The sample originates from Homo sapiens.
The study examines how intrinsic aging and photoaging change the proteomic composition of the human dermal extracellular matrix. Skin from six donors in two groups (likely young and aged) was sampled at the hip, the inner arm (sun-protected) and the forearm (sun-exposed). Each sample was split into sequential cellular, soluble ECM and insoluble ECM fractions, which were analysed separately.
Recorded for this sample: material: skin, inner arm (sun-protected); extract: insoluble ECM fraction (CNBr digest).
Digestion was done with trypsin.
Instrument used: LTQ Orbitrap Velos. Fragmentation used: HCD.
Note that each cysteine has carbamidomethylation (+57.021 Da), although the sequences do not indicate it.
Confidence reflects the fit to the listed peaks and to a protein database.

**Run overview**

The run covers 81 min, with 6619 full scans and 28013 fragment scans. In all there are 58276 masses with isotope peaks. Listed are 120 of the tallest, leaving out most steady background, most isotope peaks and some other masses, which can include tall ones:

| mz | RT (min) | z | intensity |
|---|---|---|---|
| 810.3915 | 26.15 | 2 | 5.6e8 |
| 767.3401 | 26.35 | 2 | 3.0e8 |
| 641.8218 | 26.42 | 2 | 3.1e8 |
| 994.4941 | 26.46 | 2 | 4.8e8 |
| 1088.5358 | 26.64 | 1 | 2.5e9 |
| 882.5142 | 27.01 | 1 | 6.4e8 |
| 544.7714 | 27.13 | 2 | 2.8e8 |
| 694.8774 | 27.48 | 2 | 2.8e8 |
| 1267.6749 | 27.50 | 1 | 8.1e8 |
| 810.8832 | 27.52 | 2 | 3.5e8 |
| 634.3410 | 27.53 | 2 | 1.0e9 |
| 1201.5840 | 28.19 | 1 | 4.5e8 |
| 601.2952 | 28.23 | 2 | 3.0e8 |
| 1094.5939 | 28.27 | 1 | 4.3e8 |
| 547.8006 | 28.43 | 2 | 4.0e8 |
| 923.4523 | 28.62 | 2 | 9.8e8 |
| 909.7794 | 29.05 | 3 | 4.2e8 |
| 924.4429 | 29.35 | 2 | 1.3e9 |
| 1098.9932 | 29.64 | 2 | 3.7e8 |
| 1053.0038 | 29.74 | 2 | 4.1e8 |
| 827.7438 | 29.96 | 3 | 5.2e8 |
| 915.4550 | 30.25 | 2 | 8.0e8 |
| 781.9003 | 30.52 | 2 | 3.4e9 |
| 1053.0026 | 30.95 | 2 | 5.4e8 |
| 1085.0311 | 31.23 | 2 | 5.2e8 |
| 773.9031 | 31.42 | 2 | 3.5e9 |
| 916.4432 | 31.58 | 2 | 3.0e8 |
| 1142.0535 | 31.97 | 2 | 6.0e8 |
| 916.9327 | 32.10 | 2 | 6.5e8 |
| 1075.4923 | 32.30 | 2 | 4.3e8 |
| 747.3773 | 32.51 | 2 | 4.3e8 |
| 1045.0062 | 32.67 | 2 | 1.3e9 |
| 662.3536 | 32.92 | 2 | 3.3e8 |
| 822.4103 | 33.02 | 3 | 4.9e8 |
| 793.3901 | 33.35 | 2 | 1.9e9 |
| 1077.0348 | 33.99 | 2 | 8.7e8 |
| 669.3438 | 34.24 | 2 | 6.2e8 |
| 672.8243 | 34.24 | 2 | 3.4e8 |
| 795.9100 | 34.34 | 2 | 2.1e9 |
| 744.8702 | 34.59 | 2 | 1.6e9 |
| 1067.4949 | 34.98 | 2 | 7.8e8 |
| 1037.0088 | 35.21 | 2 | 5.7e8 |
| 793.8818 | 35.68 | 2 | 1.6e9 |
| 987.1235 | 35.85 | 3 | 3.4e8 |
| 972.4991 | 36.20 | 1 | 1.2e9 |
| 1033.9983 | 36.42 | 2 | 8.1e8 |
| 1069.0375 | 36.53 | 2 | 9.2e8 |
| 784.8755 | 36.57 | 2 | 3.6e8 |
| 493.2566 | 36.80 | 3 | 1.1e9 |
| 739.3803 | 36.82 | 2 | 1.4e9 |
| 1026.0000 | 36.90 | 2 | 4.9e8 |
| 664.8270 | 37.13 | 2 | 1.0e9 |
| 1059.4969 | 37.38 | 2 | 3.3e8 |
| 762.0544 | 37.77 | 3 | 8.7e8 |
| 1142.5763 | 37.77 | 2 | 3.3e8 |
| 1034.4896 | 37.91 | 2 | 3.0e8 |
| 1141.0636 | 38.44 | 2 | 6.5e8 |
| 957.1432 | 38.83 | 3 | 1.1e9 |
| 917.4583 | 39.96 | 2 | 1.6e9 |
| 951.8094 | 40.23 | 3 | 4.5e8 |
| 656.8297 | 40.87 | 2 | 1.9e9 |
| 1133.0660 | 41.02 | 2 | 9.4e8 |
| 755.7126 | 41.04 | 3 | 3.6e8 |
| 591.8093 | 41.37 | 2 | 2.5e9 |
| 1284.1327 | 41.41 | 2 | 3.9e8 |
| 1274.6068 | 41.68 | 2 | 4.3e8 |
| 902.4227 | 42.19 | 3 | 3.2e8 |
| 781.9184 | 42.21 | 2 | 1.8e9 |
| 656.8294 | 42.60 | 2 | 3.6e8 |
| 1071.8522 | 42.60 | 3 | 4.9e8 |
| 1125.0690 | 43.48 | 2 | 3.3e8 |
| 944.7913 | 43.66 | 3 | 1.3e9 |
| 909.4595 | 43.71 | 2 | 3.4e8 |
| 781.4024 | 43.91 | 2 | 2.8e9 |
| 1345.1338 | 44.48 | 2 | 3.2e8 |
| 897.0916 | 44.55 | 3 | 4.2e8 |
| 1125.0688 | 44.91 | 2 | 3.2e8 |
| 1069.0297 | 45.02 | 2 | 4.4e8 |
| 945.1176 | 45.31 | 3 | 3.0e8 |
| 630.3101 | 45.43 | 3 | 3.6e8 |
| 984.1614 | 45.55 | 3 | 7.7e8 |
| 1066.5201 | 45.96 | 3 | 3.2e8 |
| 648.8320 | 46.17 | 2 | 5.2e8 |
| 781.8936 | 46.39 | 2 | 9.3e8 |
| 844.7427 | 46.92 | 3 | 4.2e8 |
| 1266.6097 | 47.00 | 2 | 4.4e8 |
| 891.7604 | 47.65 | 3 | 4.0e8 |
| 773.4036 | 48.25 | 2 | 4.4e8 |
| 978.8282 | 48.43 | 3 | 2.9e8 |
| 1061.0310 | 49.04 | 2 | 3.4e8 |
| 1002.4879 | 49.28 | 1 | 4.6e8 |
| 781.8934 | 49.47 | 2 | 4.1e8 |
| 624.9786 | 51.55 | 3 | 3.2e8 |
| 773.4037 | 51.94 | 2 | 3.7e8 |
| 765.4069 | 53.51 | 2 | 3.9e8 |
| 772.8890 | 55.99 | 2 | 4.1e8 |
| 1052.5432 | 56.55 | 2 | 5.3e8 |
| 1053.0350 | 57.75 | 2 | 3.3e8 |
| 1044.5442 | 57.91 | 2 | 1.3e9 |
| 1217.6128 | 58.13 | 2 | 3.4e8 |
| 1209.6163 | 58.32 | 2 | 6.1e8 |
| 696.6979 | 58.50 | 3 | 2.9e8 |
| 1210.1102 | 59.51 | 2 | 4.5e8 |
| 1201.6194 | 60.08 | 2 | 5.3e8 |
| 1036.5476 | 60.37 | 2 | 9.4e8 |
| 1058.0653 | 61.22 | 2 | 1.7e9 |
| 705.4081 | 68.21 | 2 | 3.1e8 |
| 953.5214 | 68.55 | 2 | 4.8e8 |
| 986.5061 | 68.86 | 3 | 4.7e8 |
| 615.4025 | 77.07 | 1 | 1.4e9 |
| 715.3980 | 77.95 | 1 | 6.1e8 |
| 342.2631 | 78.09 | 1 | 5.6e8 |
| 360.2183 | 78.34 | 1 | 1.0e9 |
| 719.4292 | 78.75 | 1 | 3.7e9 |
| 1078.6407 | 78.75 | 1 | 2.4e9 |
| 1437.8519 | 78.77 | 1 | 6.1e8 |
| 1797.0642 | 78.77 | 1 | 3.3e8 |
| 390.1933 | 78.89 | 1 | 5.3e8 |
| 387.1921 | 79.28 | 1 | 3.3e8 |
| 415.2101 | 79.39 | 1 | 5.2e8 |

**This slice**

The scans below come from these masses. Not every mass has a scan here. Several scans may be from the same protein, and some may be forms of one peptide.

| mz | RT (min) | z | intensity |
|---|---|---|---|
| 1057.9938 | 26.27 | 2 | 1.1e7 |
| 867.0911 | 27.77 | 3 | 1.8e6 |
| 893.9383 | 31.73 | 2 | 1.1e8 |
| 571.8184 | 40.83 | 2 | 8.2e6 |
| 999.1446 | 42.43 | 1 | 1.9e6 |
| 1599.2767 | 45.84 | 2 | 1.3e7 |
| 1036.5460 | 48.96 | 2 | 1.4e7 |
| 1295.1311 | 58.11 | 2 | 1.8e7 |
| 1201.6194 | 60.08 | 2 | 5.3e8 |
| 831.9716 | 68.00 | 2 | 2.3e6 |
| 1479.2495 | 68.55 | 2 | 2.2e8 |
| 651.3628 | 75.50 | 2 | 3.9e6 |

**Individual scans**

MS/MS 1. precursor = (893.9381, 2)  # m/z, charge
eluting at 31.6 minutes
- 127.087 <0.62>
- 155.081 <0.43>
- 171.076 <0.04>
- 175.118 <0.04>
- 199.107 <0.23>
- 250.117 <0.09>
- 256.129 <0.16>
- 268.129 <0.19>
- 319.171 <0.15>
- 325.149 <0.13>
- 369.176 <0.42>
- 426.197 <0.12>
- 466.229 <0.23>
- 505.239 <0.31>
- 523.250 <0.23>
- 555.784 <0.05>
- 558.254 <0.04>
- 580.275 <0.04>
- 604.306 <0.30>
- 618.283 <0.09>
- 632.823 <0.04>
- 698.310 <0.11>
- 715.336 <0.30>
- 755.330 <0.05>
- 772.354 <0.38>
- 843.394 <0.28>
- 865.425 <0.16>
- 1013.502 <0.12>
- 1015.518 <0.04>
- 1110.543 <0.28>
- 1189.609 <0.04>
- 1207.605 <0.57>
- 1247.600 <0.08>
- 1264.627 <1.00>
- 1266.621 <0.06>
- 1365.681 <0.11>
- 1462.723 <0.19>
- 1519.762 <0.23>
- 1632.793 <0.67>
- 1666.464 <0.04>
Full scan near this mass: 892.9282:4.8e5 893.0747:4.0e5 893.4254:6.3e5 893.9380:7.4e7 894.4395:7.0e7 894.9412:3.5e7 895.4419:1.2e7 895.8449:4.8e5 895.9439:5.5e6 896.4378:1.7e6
Fragment assignments: no ion series assigned
Ranked matches: no peptide assigned

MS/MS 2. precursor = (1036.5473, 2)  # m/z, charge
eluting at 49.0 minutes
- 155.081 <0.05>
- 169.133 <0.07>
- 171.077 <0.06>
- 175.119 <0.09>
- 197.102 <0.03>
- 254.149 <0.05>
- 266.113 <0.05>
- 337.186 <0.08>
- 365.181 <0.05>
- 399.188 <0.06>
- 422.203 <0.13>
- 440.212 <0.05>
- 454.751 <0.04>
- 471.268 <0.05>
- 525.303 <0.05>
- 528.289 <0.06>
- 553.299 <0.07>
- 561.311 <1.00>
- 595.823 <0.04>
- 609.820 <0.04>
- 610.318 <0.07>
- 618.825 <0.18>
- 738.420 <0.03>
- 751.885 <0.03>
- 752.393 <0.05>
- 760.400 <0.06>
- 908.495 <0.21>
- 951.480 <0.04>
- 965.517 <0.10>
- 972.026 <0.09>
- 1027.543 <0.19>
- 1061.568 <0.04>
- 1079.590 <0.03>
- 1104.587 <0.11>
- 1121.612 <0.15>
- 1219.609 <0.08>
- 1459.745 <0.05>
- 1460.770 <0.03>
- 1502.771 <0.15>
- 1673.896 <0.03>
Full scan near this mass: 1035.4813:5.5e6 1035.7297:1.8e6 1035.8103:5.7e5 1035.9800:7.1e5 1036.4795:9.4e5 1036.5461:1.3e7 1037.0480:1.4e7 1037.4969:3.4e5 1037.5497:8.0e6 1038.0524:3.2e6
Fragment assignments: 175.119 -> y1 +R, 471.268 -> y5, 528.289 -> y6 +G, 738.420 -> y8 +PI, 908.495 -> y10 +P(+15.99)G, 1121.612 -> y12 +GR, 561.311 -> y12(2+), 618.825 -> y13(2+) +D, 760.400 -> y16(2+) +P(+15.99)GI, 972.026 -> y21(2+), 440.212 -> b5, 553.299 -> b6 +L, 951.480 -> b10, 1104.587 -> y12-NH3, 1219.609 -> y13-NH3, 609.820 -> y13-H2O(2+), 610.318 -> y13-NH3(2+), 1502.771 -> y16-NH3, 751.885 -> y16-NH3(2+), 266.113 -> b3-H2O, 365.181 -> b4-H2O, 422.203 -> b5-H2O, 525.303 -> a6, 1027.543 -> prec-H2O(2+), 155.081 -> GP internal, 171.077 -> P(+15.99)G internal, 254.149 -> GPV internal, 399.188 -> P(+15.99)GID internal, 752.393 -> y16-NH3(2+)+i
Ranked matches:
  EGPVGLP(+15.99)GIDGRP(+15.99)GPIGPAGAR, low
From: Collagen alpha-2(I) chain (COL1A2, P08123), if the peptide is right

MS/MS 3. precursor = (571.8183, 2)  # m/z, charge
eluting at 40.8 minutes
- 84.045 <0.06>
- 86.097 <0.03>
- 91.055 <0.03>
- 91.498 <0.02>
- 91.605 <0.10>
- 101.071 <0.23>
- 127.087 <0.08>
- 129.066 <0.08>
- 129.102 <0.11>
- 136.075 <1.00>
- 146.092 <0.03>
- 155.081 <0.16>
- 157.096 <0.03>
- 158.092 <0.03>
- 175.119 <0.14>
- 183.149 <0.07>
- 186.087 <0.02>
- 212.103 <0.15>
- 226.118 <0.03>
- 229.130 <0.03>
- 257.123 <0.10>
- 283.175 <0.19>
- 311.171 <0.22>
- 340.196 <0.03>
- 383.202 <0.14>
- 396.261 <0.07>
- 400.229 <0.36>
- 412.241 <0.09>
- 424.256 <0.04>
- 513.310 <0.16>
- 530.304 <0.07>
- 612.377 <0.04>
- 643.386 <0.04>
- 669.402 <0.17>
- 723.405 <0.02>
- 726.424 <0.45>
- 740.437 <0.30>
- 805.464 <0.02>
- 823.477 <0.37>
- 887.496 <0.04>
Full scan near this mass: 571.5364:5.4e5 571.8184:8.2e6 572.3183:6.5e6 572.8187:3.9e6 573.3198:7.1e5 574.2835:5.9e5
Fragment assignments: 175.119 -> y1 +R, 400.229 -> y4 +PGA, 513.310 -> y5 +L, 612.377 -> y6 +V, 669.402 -> y7 +G, 726.424 -> y8 +G, 823.477 -> y9 +P, 412.241 -> y9(2+), 157.096 -> b2 +GV, 158.092 -> y1-NH3, 229.130 -> y2-NH3, 383.202 -> y4-NH3, 129.102 -> a2, 101.071 -> GA-CO internal, 127.087 -> PG-CO internal, 129.066 -> GA internal, 155.081 -> PG internal, 212.103 -> PGG internal, 226.118 -> PGA internal, 311.171 -> PGGV internal, 424.256 -> PGGVL internal, 86.097 -> imm. L/I, 136.075 -> imm. Y
Ranked matches:
  GVYPGGVLPGAR, high
From: Elastin (ELN, P15502)

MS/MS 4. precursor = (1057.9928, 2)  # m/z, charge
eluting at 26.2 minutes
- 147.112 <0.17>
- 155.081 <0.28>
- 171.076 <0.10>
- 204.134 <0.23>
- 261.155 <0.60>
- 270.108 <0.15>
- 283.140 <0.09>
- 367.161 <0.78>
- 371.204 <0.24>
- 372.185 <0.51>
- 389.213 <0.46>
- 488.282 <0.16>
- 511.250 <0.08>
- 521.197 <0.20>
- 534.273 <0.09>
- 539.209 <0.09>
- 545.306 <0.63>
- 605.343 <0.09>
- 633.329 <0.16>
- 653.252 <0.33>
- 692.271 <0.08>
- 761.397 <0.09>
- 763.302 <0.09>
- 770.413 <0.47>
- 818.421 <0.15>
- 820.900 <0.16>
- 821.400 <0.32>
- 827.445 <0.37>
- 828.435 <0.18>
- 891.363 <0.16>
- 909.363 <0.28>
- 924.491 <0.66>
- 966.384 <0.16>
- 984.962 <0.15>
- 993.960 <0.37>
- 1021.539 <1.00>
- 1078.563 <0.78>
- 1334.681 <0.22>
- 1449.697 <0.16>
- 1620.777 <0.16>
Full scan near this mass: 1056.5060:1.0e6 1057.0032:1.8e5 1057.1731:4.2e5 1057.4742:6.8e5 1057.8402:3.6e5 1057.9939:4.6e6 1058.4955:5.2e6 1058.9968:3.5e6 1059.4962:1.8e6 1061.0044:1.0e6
Fragment assignments: 147.112 -> y1 +K, 204.134 -> y2 +G, 261.155 -> y3 +G, 389.213 -> y4 +Q, 488.282 -> y5 +V, 545.306 -> y6 +G, 770.413 -> y8 +PQ, 827.445 -> y9 +G, 924.491 -> y10 +P, 1021.539 -> y11 +P, 1078.563 -> y12 +G, 1334.681 -> y15 +GAQ, 1449.697 -> y16 +N(+0.98), 1620.777 -> y18 +GN, 993.960 -> y22(2+), 283.140 -> b4, 909.363 -> b11, 371.204 -> y4-H2O, 372.185 -> y4-NH3, 984.962 -> y22-H2O(2+), 763.302 -> b9-H2O, 891.363 -> b11-H2O, 155.081 -> PG internal, 270.108 -> GPD internal, 367.161 -> PGPD internal
Ranked matches:
  GAPGPDGNN(+0.98)GAQGPPGPQGVQGGK, high
From: Collagen alpha-2(I) chain (COL1A2, P08123)

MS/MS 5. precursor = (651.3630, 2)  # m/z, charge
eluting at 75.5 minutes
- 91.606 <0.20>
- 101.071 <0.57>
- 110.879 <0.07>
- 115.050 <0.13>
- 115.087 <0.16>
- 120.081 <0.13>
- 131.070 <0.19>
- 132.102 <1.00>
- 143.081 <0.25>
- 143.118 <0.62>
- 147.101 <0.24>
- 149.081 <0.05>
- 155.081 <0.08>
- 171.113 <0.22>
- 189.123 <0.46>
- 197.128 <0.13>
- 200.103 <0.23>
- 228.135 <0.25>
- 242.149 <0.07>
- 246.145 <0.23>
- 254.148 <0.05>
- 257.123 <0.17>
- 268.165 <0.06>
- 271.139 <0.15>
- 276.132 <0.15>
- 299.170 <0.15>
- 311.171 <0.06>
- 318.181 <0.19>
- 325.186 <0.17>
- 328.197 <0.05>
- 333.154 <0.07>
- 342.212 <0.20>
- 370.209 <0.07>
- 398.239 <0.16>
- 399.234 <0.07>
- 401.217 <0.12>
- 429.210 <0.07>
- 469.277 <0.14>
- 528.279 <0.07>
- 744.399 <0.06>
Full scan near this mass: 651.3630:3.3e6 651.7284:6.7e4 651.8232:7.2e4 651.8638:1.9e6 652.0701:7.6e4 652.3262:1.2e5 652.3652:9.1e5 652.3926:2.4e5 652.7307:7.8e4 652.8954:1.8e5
Fragment assignments: 132.102 -> y1 +L, 189.123 -> y2 +G, 246.145 -> y3 +G, 143.081 -> b2 +AA, 271.139 -> b3 +Q, 744.399 -> b8, 171.113 -> y2-H2O, 228.135 -> y3-H2O, 115.087 -> a2, 200.103 -> GAA internal, 242.149 -> AGL internal, 257.123 -> GAAG internal, 299.170 -> VGAA internal, 318.181 -> FGL internal, 333.154 -> QFG internal, 101.071 -> imm. Q, 120.081 -> imm. F
Ranked matches:
  AAQFGLVGAAGLGGL, medium
From: Elastin (ELN, P15502), if the peptide is right

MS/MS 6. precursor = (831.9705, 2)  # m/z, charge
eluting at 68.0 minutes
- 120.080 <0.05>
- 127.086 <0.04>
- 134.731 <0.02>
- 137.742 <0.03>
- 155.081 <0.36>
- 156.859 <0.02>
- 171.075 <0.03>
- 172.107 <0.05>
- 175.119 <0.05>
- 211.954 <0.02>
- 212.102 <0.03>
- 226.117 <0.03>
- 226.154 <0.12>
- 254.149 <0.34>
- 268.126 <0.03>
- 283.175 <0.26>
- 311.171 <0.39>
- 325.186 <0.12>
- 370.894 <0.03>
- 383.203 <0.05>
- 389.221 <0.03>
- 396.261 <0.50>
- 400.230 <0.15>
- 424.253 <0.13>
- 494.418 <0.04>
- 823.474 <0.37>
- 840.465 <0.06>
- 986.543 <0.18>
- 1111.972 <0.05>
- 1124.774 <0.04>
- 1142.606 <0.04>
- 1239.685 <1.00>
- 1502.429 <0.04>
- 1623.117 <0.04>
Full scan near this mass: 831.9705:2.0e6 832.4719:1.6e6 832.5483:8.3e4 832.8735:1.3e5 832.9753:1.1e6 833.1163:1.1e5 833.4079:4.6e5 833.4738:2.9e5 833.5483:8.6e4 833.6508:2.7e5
Against scan 3, the neutral mass is about 520.30 Da heavier. Recurring here: that scan's y1, y4 and y9.
Fragment assignments: 175.119 -> y1 +R, 400.230 -> y4 +PGA, 823.474 -> y9, 986.543 -> y10 +Y, 1239.685 -> y13 +PGV, 155.081 -> b2 +PG, 254.149 -> b3 +V, 311.171 -> b4 +G, 424.253 -> b5 +L, 840.465 -> b9, 383.203 -> y4-NH3, 127.086 -> a2, 226.154 -> a3, 283.175 -> a4, 396.261 -> a5, 212.102 -> PGG internal, 226.117 -> PGA internal, 325.186 -> GLPG internal
Ranked matches:
  PGVGLPGVYPGGVLPGAR, fairly high
From: Elastin (ELN, P15502)

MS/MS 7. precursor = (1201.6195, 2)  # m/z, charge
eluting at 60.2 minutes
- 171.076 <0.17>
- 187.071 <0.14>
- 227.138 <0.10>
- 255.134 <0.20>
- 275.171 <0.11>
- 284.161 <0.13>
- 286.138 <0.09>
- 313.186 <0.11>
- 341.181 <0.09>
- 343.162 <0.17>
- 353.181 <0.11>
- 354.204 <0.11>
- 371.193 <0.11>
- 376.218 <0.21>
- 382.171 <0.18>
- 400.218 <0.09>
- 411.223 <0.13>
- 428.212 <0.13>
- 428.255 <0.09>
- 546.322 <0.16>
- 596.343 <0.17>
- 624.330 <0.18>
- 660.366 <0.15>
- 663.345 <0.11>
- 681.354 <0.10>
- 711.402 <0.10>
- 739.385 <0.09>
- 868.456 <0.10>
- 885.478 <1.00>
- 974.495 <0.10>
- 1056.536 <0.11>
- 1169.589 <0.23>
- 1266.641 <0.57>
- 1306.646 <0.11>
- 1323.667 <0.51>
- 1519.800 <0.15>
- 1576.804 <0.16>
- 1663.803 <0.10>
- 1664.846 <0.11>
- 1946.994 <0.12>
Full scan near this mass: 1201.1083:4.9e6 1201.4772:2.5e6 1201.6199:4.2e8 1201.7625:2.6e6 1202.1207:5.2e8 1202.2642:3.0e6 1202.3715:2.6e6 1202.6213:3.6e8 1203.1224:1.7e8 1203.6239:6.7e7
Fragment assignments: 275.171 -> y3 +GAK, 376.218 -> y4 +T, 546.322 -> y6 +GL, 660.366 -> y7 +N, 885.478 -> y10 +PGA, 1056.536 -> y12 +GN, 1169.589 -> y13 +P(+15.99), 1266.641 -> y14 +P, 1323.667 -> y15 +G, 1519.800 -> y17 +PV, 1576.804 -> y18 +G, 1946.994 -> y22, 187.071 -> b2 +GE, 286.138 -> b3 +V, 343.162 -> b4 +G, 868.456 -> y10-NH3, 1306.646 -> y15-NH3, 171.076 -> P(+15.99)G internal, 227.138 -> LP(+15.99) internal, 284.161 -> GLP(+15.99) internal, 341.181 -> GLP(+15.99)G internal, 371.193 -> P(+15.99)GLS internal, 382.171 -> PP(+15.99)GN internal, 428.212 -> P(+15.99)GLSG internal
Ranked matches:
  GEVGLP(+15.99)GLSGPVGPP(+15.99)GNPGANGLTGAK, medium
From: Collagen alpha-2(I) chain (COL1A2, P08123), if the peptide is right

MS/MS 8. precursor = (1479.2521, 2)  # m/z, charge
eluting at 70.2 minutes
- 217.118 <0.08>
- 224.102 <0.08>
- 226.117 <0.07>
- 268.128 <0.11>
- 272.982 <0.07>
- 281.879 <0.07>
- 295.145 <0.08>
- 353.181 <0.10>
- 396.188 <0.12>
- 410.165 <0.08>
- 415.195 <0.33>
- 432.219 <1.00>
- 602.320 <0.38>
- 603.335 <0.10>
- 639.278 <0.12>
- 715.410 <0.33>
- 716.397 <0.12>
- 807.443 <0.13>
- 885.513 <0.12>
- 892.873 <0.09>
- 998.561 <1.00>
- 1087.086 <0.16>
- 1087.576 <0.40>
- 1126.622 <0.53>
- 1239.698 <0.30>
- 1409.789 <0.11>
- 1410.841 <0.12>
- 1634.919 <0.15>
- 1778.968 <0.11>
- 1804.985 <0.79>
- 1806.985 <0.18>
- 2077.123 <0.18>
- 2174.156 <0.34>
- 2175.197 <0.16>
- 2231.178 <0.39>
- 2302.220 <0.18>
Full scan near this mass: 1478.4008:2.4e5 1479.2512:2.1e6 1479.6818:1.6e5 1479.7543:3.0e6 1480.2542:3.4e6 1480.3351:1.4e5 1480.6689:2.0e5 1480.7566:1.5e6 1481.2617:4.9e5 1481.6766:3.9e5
Fragment assignments: 432.219 -> y4, 602.320 -> y6 +GL, 715.410 -> y7 +L, 885.513 -> y9 +GI, 998.561 -> y10 +P(+15.99), 1126.622 -> y12 +GA, 1239.698 -> y13 +L, 1409.789 -> y15 +GL, 1634.919 -> y17 +PQ, 1804.985 -> y19 +P(+15.99)G, 1087.086 -> y23(2+), 415.195 -> y4-NH3, 224.102 -> b3-H2O, 410.165 -> b5-H2O, 639.278 -> b8-H2O, 226.117 -> PQ internal, 268.128 -> GPP(+15.99) internal, 396.188 -> P(+15.99)GPQ internal
Ranked matches:
  GPSGEAGTAGPP(+15.99)GTP(+15.99)GPQGLLGAP(+15.99)GILGLP(+15.99)GSR, very low
From: Collagen alpha-2(I) chain (COL1A2, P08123), if the peptide is right

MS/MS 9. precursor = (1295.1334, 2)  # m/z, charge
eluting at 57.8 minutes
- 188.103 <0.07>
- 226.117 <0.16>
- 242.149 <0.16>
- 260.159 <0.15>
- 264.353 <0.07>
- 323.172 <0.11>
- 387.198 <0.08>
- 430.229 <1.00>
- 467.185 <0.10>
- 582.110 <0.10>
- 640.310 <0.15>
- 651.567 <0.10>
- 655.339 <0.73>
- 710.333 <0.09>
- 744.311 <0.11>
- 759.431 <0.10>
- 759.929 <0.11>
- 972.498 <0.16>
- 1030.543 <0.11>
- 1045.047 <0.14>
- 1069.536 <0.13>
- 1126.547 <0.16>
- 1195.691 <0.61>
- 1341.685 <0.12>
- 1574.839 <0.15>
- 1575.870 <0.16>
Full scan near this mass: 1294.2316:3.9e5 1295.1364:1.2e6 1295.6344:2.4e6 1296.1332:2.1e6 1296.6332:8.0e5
Fragment assignments: 260.159 -> y2 +P(+15.99)K, 430.229 -> y4 +P(+15.99)G, 655.339 -> y7 +PGA, 1069.536 -> y11, 1126.547 -> y12 +G, 242.149 -> y2-H2O, 226.117 -> GPA internal, 323.172 -> PAGP internal
Ranked matches:
  GSDGSVGPVGPAGPIGSAGPP(+15.99)GFPGAP(+15.99)GP(+15.99)K, very low
From: Collagen alpha-2(I) chain (COL1A2, P08123), if the peptide is right

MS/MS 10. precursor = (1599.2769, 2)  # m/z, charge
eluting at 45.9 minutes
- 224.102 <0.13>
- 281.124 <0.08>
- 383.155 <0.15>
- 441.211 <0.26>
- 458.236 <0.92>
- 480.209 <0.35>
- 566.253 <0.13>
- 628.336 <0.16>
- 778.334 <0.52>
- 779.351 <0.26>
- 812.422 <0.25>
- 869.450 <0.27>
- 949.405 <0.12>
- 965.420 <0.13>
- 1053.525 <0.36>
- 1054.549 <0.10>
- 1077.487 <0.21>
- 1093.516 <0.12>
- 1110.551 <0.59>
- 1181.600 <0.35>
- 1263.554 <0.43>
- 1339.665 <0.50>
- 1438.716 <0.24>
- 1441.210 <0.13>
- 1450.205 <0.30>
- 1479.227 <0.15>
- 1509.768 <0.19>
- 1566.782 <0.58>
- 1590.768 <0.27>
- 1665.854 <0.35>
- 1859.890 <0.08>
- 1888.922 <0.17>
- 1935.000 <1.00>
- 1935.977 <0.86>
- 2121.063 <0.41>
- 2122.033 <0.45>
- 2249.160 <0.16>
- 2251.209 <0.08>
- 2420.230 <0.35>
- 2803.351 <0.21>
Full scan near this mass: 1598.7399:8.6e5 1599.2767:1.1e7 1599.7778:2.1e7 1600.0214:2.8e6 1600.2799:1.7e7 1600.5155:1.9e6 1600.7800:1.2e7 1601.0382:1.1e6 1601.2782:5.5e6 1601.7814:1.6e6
Fragment assignments: 458.236 -> y4, 628.336 -> y6 +GL, 812.422 -> y8 +PS, 869.450 -> y9 +G, 1053.525 -> y11 +PS, 1110.551 -> y12 +G, 1181.600 -> y13 +A, 1339.665 -> y15 +GT, 1438.716 -> y16 +V, 1509.768 -> y17 +A, 1566.782 -> y18 +G, 1665.854 -> y19 +V, 1935.000 -> y22 +P(+15.99)GV, 2121.063 -> y24 +GE, 2249.160 -> y25 +K, 2420.230 -> y27 +GN, 1450.205 -> y32(2+), 566.253 -> b7, 778.334 -> b9 +PD, 949.405 -> b11 +GN, 1077.487 -> b12 +K, 1263.554 -> b14 +GE, 441.211 -> y4-NH3, 1093.516 -> y12-NH3, 1441.210 -> y32-H2O(2+), 224.102 -> b3-H2O, 281.124 -> b4-H2O, 1590.768 -> prec-NH3(2+), 383.155 -> P(+15.99)GPD internal, 480.209 -> PP(+15.99)GPD internal
Ranked matches:
  GPSGPP(+15.99)GPDGNKGEP(+15.99)GVVGAVGTAGPSGPSGLPGER, medium
From: Collagen alpha-2(I) chain (COL1A2, P08123), if the peptide is right

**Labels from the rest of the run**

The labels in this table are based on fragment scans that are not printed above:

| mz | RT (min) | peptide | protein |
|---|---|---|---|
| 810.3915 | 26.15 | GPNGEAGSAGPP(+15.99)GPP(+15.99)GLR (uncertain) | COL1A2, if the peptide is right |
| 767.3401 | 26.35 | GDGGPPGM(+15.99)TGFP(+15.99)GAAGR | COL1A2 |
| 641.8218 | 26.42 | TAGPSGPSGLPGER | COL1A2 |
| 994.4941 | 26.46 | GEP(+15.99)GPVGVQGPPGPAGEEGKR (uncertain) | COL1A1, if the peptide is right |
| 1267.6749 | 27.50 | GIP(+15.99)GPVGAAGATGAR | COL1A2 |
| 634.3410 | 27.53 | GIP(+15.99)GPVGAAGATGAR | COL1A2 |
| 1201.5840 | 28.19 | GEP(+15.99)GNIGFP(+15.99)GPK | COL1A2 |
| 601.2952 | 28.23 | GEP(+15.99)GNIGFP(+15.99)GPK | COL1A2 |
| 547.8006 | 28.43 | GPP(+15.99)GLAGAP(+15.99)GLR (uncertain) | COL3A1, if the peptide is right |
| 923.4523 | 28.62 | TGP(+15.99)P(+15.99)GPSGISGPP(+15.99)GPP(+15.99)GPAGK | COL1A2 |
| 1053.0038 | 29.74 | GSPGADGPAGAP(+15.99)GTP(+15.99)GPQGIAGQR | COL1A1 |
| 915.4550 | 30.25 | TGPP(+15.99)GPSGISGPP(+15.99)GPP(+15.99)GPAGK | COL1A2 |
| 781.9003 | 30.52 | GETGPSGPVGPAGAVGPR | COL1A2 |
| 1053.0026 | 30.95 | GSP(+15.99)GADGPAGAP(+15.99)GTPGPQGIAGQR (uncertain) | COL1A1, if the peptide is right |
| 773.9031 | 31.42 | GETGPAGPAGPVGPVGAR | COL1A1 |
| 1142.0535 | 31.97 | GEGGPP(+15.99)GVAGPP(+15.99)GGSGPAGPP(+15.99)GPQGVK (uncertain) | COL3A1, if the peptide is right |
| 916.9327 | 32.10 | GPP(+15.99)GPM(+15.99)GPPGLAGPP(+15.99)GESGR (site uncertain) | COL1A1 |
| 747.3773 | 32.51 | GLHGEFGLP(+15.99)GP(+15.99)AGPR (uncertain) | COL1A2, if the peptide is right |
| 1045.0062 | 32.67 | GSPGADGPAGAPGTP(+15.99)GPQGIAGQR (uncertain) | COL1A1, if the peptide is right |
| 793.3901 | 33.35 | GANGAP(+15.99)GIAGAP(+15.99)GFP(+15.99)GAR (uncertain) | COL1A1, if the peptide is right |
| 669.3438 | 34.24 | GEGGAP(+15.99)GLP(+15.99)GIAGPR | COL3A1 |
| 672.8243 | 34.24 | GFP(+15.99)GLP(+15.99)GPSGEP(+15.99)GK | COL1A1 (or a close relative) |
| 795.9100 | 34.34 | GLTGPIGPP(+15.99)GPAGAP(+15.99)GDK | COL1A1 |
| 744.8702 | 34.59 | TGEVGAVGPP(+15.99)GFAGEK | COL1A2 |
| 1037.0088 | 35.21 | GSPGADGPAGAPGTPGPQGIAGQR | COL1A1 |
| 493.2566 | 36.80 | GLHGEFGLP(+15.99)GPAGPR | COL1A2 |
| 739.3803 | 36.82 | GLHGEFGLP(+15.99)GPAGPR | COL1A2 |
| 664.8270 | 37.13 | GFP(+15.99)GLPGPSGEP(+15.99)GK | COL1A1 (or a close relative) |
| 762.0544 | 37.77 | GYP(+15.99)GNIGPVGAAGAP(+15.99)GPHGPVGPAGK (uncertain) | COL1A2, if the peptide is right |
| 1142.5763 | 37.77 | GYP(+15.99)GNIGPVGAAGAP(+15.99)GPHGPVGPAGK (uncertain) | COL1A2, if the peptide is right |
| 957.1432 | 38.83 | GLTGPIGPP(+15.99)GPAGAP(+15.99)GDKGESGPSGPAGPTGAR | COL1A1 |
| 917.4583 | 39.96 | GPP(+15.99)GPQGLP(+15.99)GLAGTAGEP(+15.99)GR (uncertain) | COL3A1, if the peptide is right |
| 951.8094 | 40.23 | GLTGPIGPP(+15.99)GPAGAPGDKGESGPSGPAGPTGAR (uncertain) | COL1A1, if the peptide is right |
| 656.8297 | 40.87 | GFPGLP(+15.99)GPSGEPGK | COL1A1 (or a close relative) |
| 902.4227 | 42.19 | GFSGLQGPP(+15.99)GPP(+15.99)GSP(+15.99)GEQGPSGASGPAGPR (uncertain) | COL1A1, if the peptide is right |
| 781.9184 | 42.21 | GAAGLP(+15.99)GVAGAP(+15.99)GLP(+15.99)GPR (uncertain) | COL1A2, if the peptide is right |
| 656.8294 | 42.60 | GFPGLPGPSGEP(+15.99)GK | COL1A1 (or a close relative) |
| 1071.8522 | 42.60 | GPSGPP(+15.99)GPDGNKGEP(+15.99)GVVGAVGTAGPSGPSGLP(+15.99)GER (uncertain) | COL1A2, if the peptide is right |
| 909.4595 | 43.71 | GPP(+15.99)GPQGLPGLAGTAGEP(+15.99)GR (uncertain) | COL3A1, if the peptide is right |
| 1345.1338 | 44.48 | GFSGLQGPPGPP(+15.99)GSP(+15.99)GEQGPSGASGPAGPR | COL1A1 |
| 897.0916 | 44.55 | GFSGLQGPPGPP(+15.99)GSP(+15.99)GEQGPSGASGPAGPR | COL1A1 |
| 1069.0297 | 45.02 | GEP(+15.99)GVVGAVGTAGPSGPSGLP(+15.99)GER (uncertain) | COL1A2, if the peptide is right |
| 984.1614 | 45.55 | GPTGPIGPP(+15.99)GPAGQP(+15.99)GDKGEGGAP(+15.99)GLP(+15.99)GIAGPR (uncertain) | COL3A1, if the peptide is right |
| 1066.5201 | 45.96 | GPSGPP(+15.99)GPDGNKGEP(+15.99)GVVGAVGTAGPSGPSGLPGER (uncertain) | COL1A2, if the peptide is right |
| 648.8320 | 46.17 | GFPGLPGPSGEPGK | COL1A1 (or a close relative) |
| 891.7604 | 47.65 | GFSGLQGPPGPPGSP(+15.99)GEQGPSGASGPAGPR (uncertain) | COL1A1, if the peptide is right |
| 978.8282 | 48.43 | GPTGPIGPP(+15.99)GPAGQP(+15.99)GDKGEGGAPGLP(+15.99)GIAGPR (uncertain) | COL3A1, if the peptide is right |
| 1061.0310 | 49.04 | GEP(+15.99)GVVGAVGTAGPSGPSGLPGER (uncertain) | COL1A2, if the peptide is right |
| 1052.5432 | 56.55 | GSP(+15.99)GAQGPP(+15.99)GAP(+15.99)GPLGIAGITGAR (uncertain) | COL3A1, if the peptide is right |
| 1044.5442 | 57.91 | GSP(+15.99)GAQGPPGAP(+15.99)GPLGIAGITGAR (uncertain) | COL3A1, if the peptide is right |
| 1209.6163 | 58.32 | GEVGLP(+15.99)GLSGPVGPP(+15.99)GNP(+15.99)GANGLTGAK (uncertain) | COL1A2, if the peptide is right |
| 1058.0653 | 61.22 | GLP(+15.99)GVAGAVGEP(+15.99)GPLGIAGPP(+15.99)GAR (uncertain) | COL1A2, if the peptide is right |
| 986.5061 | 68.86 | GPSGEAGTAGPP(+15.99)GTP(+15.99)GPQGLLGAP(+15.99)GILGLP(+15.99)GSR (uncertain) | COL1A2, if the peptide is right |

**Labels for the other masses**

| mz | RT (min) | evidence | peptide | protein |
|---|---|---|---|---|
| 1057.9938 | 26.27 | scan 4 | GAPGPDGNN(+0.98)GAQGPPGPQGVQGGK | COL1A2 |
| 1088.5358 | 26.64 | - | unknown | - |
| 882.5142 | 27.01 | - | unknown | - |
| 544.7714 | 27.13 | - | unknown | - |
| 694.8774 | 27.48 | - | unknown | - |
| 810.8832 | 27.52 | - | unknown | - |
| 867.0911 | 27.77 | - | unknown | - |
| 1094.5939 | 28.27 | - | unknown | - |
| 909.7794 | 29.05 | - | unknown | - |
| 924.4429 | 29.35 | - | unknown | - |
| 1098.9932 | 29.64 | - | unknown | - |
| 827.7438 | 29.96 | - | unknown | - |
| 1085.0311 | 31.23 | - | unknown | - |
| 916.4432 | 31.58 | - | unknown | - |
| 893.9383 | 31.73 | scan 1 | unknown | - |
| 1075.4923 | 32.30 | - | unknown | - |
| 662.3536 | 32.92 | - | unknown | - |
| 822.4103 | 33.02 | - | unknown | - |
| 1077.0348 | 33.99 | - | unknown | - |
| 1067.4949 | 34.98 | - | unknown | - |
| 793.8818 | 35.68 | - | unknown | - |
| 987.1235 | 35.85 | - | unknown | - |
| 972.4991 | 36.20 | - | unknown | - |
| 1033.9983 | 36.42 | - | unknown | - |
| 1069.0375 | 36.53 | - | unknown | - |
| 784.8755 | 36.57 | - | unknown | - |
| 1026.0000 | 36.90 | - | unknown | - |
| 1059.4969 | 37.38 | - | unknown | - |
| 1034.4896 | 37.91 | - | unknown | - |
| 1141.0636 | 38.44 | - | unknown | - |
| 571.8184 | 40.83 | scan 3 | GVYPGGVLPGAR | ELN |
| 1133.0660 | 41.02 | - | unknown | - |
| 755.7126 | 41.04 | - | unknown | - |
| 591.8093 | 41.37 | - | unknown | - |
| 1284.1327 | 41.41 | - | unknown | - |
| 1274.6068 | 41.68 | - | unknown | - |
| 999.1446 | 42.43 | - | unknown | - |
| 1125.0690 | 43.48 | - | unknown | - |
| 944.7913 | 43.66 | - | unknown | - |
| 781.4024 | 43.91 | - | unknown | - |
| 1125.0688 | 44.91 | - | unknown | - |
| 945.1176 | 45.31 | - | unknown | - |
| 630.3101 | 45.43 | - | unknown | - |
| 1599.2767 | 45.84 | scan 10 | GPSGPP(+15.99)GPDGNKGEP(+15.99)GVVGAVGTAGPSGPSGLPGER (uncertain) | COL1A2, if the peptide is right |
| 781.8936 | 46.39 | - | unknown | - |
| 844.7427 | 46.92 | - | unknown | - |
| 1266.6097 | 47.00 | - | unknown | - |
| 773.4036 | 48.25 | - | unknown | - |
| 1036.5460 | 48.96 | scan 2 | EGPVGLP(+15.99)GIDGRP(+15.99)GPIGPAGAR (only a guess) | COL1A2, if the peptide is right |
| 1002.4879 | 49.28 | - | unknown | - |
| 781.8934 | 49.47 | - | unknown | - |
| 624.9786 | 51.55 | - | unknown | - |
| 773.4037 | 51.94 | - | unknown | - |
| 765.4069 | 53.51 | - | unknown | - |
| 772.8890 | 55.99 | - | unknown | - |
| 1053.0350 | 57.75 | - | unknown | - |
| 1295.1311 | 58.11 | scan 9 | GSDGSVGPVGPAGPIGSAGPP(+15.99)GFPGAP(+15.99)GP(+15.99)K (only a guess) | COL1A2, if the peptide is right |
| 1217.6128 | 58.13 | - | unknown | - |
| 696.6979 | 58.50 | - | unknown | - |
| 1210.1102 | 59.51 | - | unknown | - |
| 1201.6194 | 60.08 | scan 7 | GEVGLP(+15.99)GLSGPVGPP(+15.99)GNPGANGLTGAK (uncertain) | COL1A2, if the peptide is right |
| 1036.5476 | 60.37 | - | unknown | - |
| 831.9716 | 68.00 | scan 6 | PGVGLPGVYPGGVLPGAR | ELN |
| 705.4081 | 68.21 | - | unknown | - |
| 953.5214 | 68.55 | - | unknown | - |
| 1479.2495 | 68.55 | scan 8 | GPSGEAGTAGPP(+15.99)GTP(+15.99)GPQGLLGAP(+15.99)GILGLP(+15.99)GSR (only a guess) | COL1A2, if the peptide is right |
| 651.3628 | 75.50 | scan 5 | AAQFGLVGAAGLGGL (uncertain) | ELN, if the peptide is right |
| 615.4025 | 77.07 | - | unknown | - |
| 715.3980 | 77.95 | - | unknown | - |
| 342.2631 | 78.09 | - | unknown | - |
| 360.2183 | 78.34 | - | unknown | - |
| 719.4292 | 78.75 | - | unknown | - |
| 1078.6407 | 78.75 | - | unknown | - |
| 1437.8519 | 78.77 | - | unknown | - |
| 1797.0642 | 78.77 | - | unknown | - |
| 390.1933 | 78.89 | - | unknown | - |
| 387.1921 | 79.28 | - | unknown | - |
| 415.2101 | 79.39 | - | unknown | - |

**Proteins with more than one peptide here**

- Scans 3 and 6: 2 peptides of Elastin (ELN, P15502). These scans cover residues 142-159 of its 786 residues. Scan 5 may belong here too.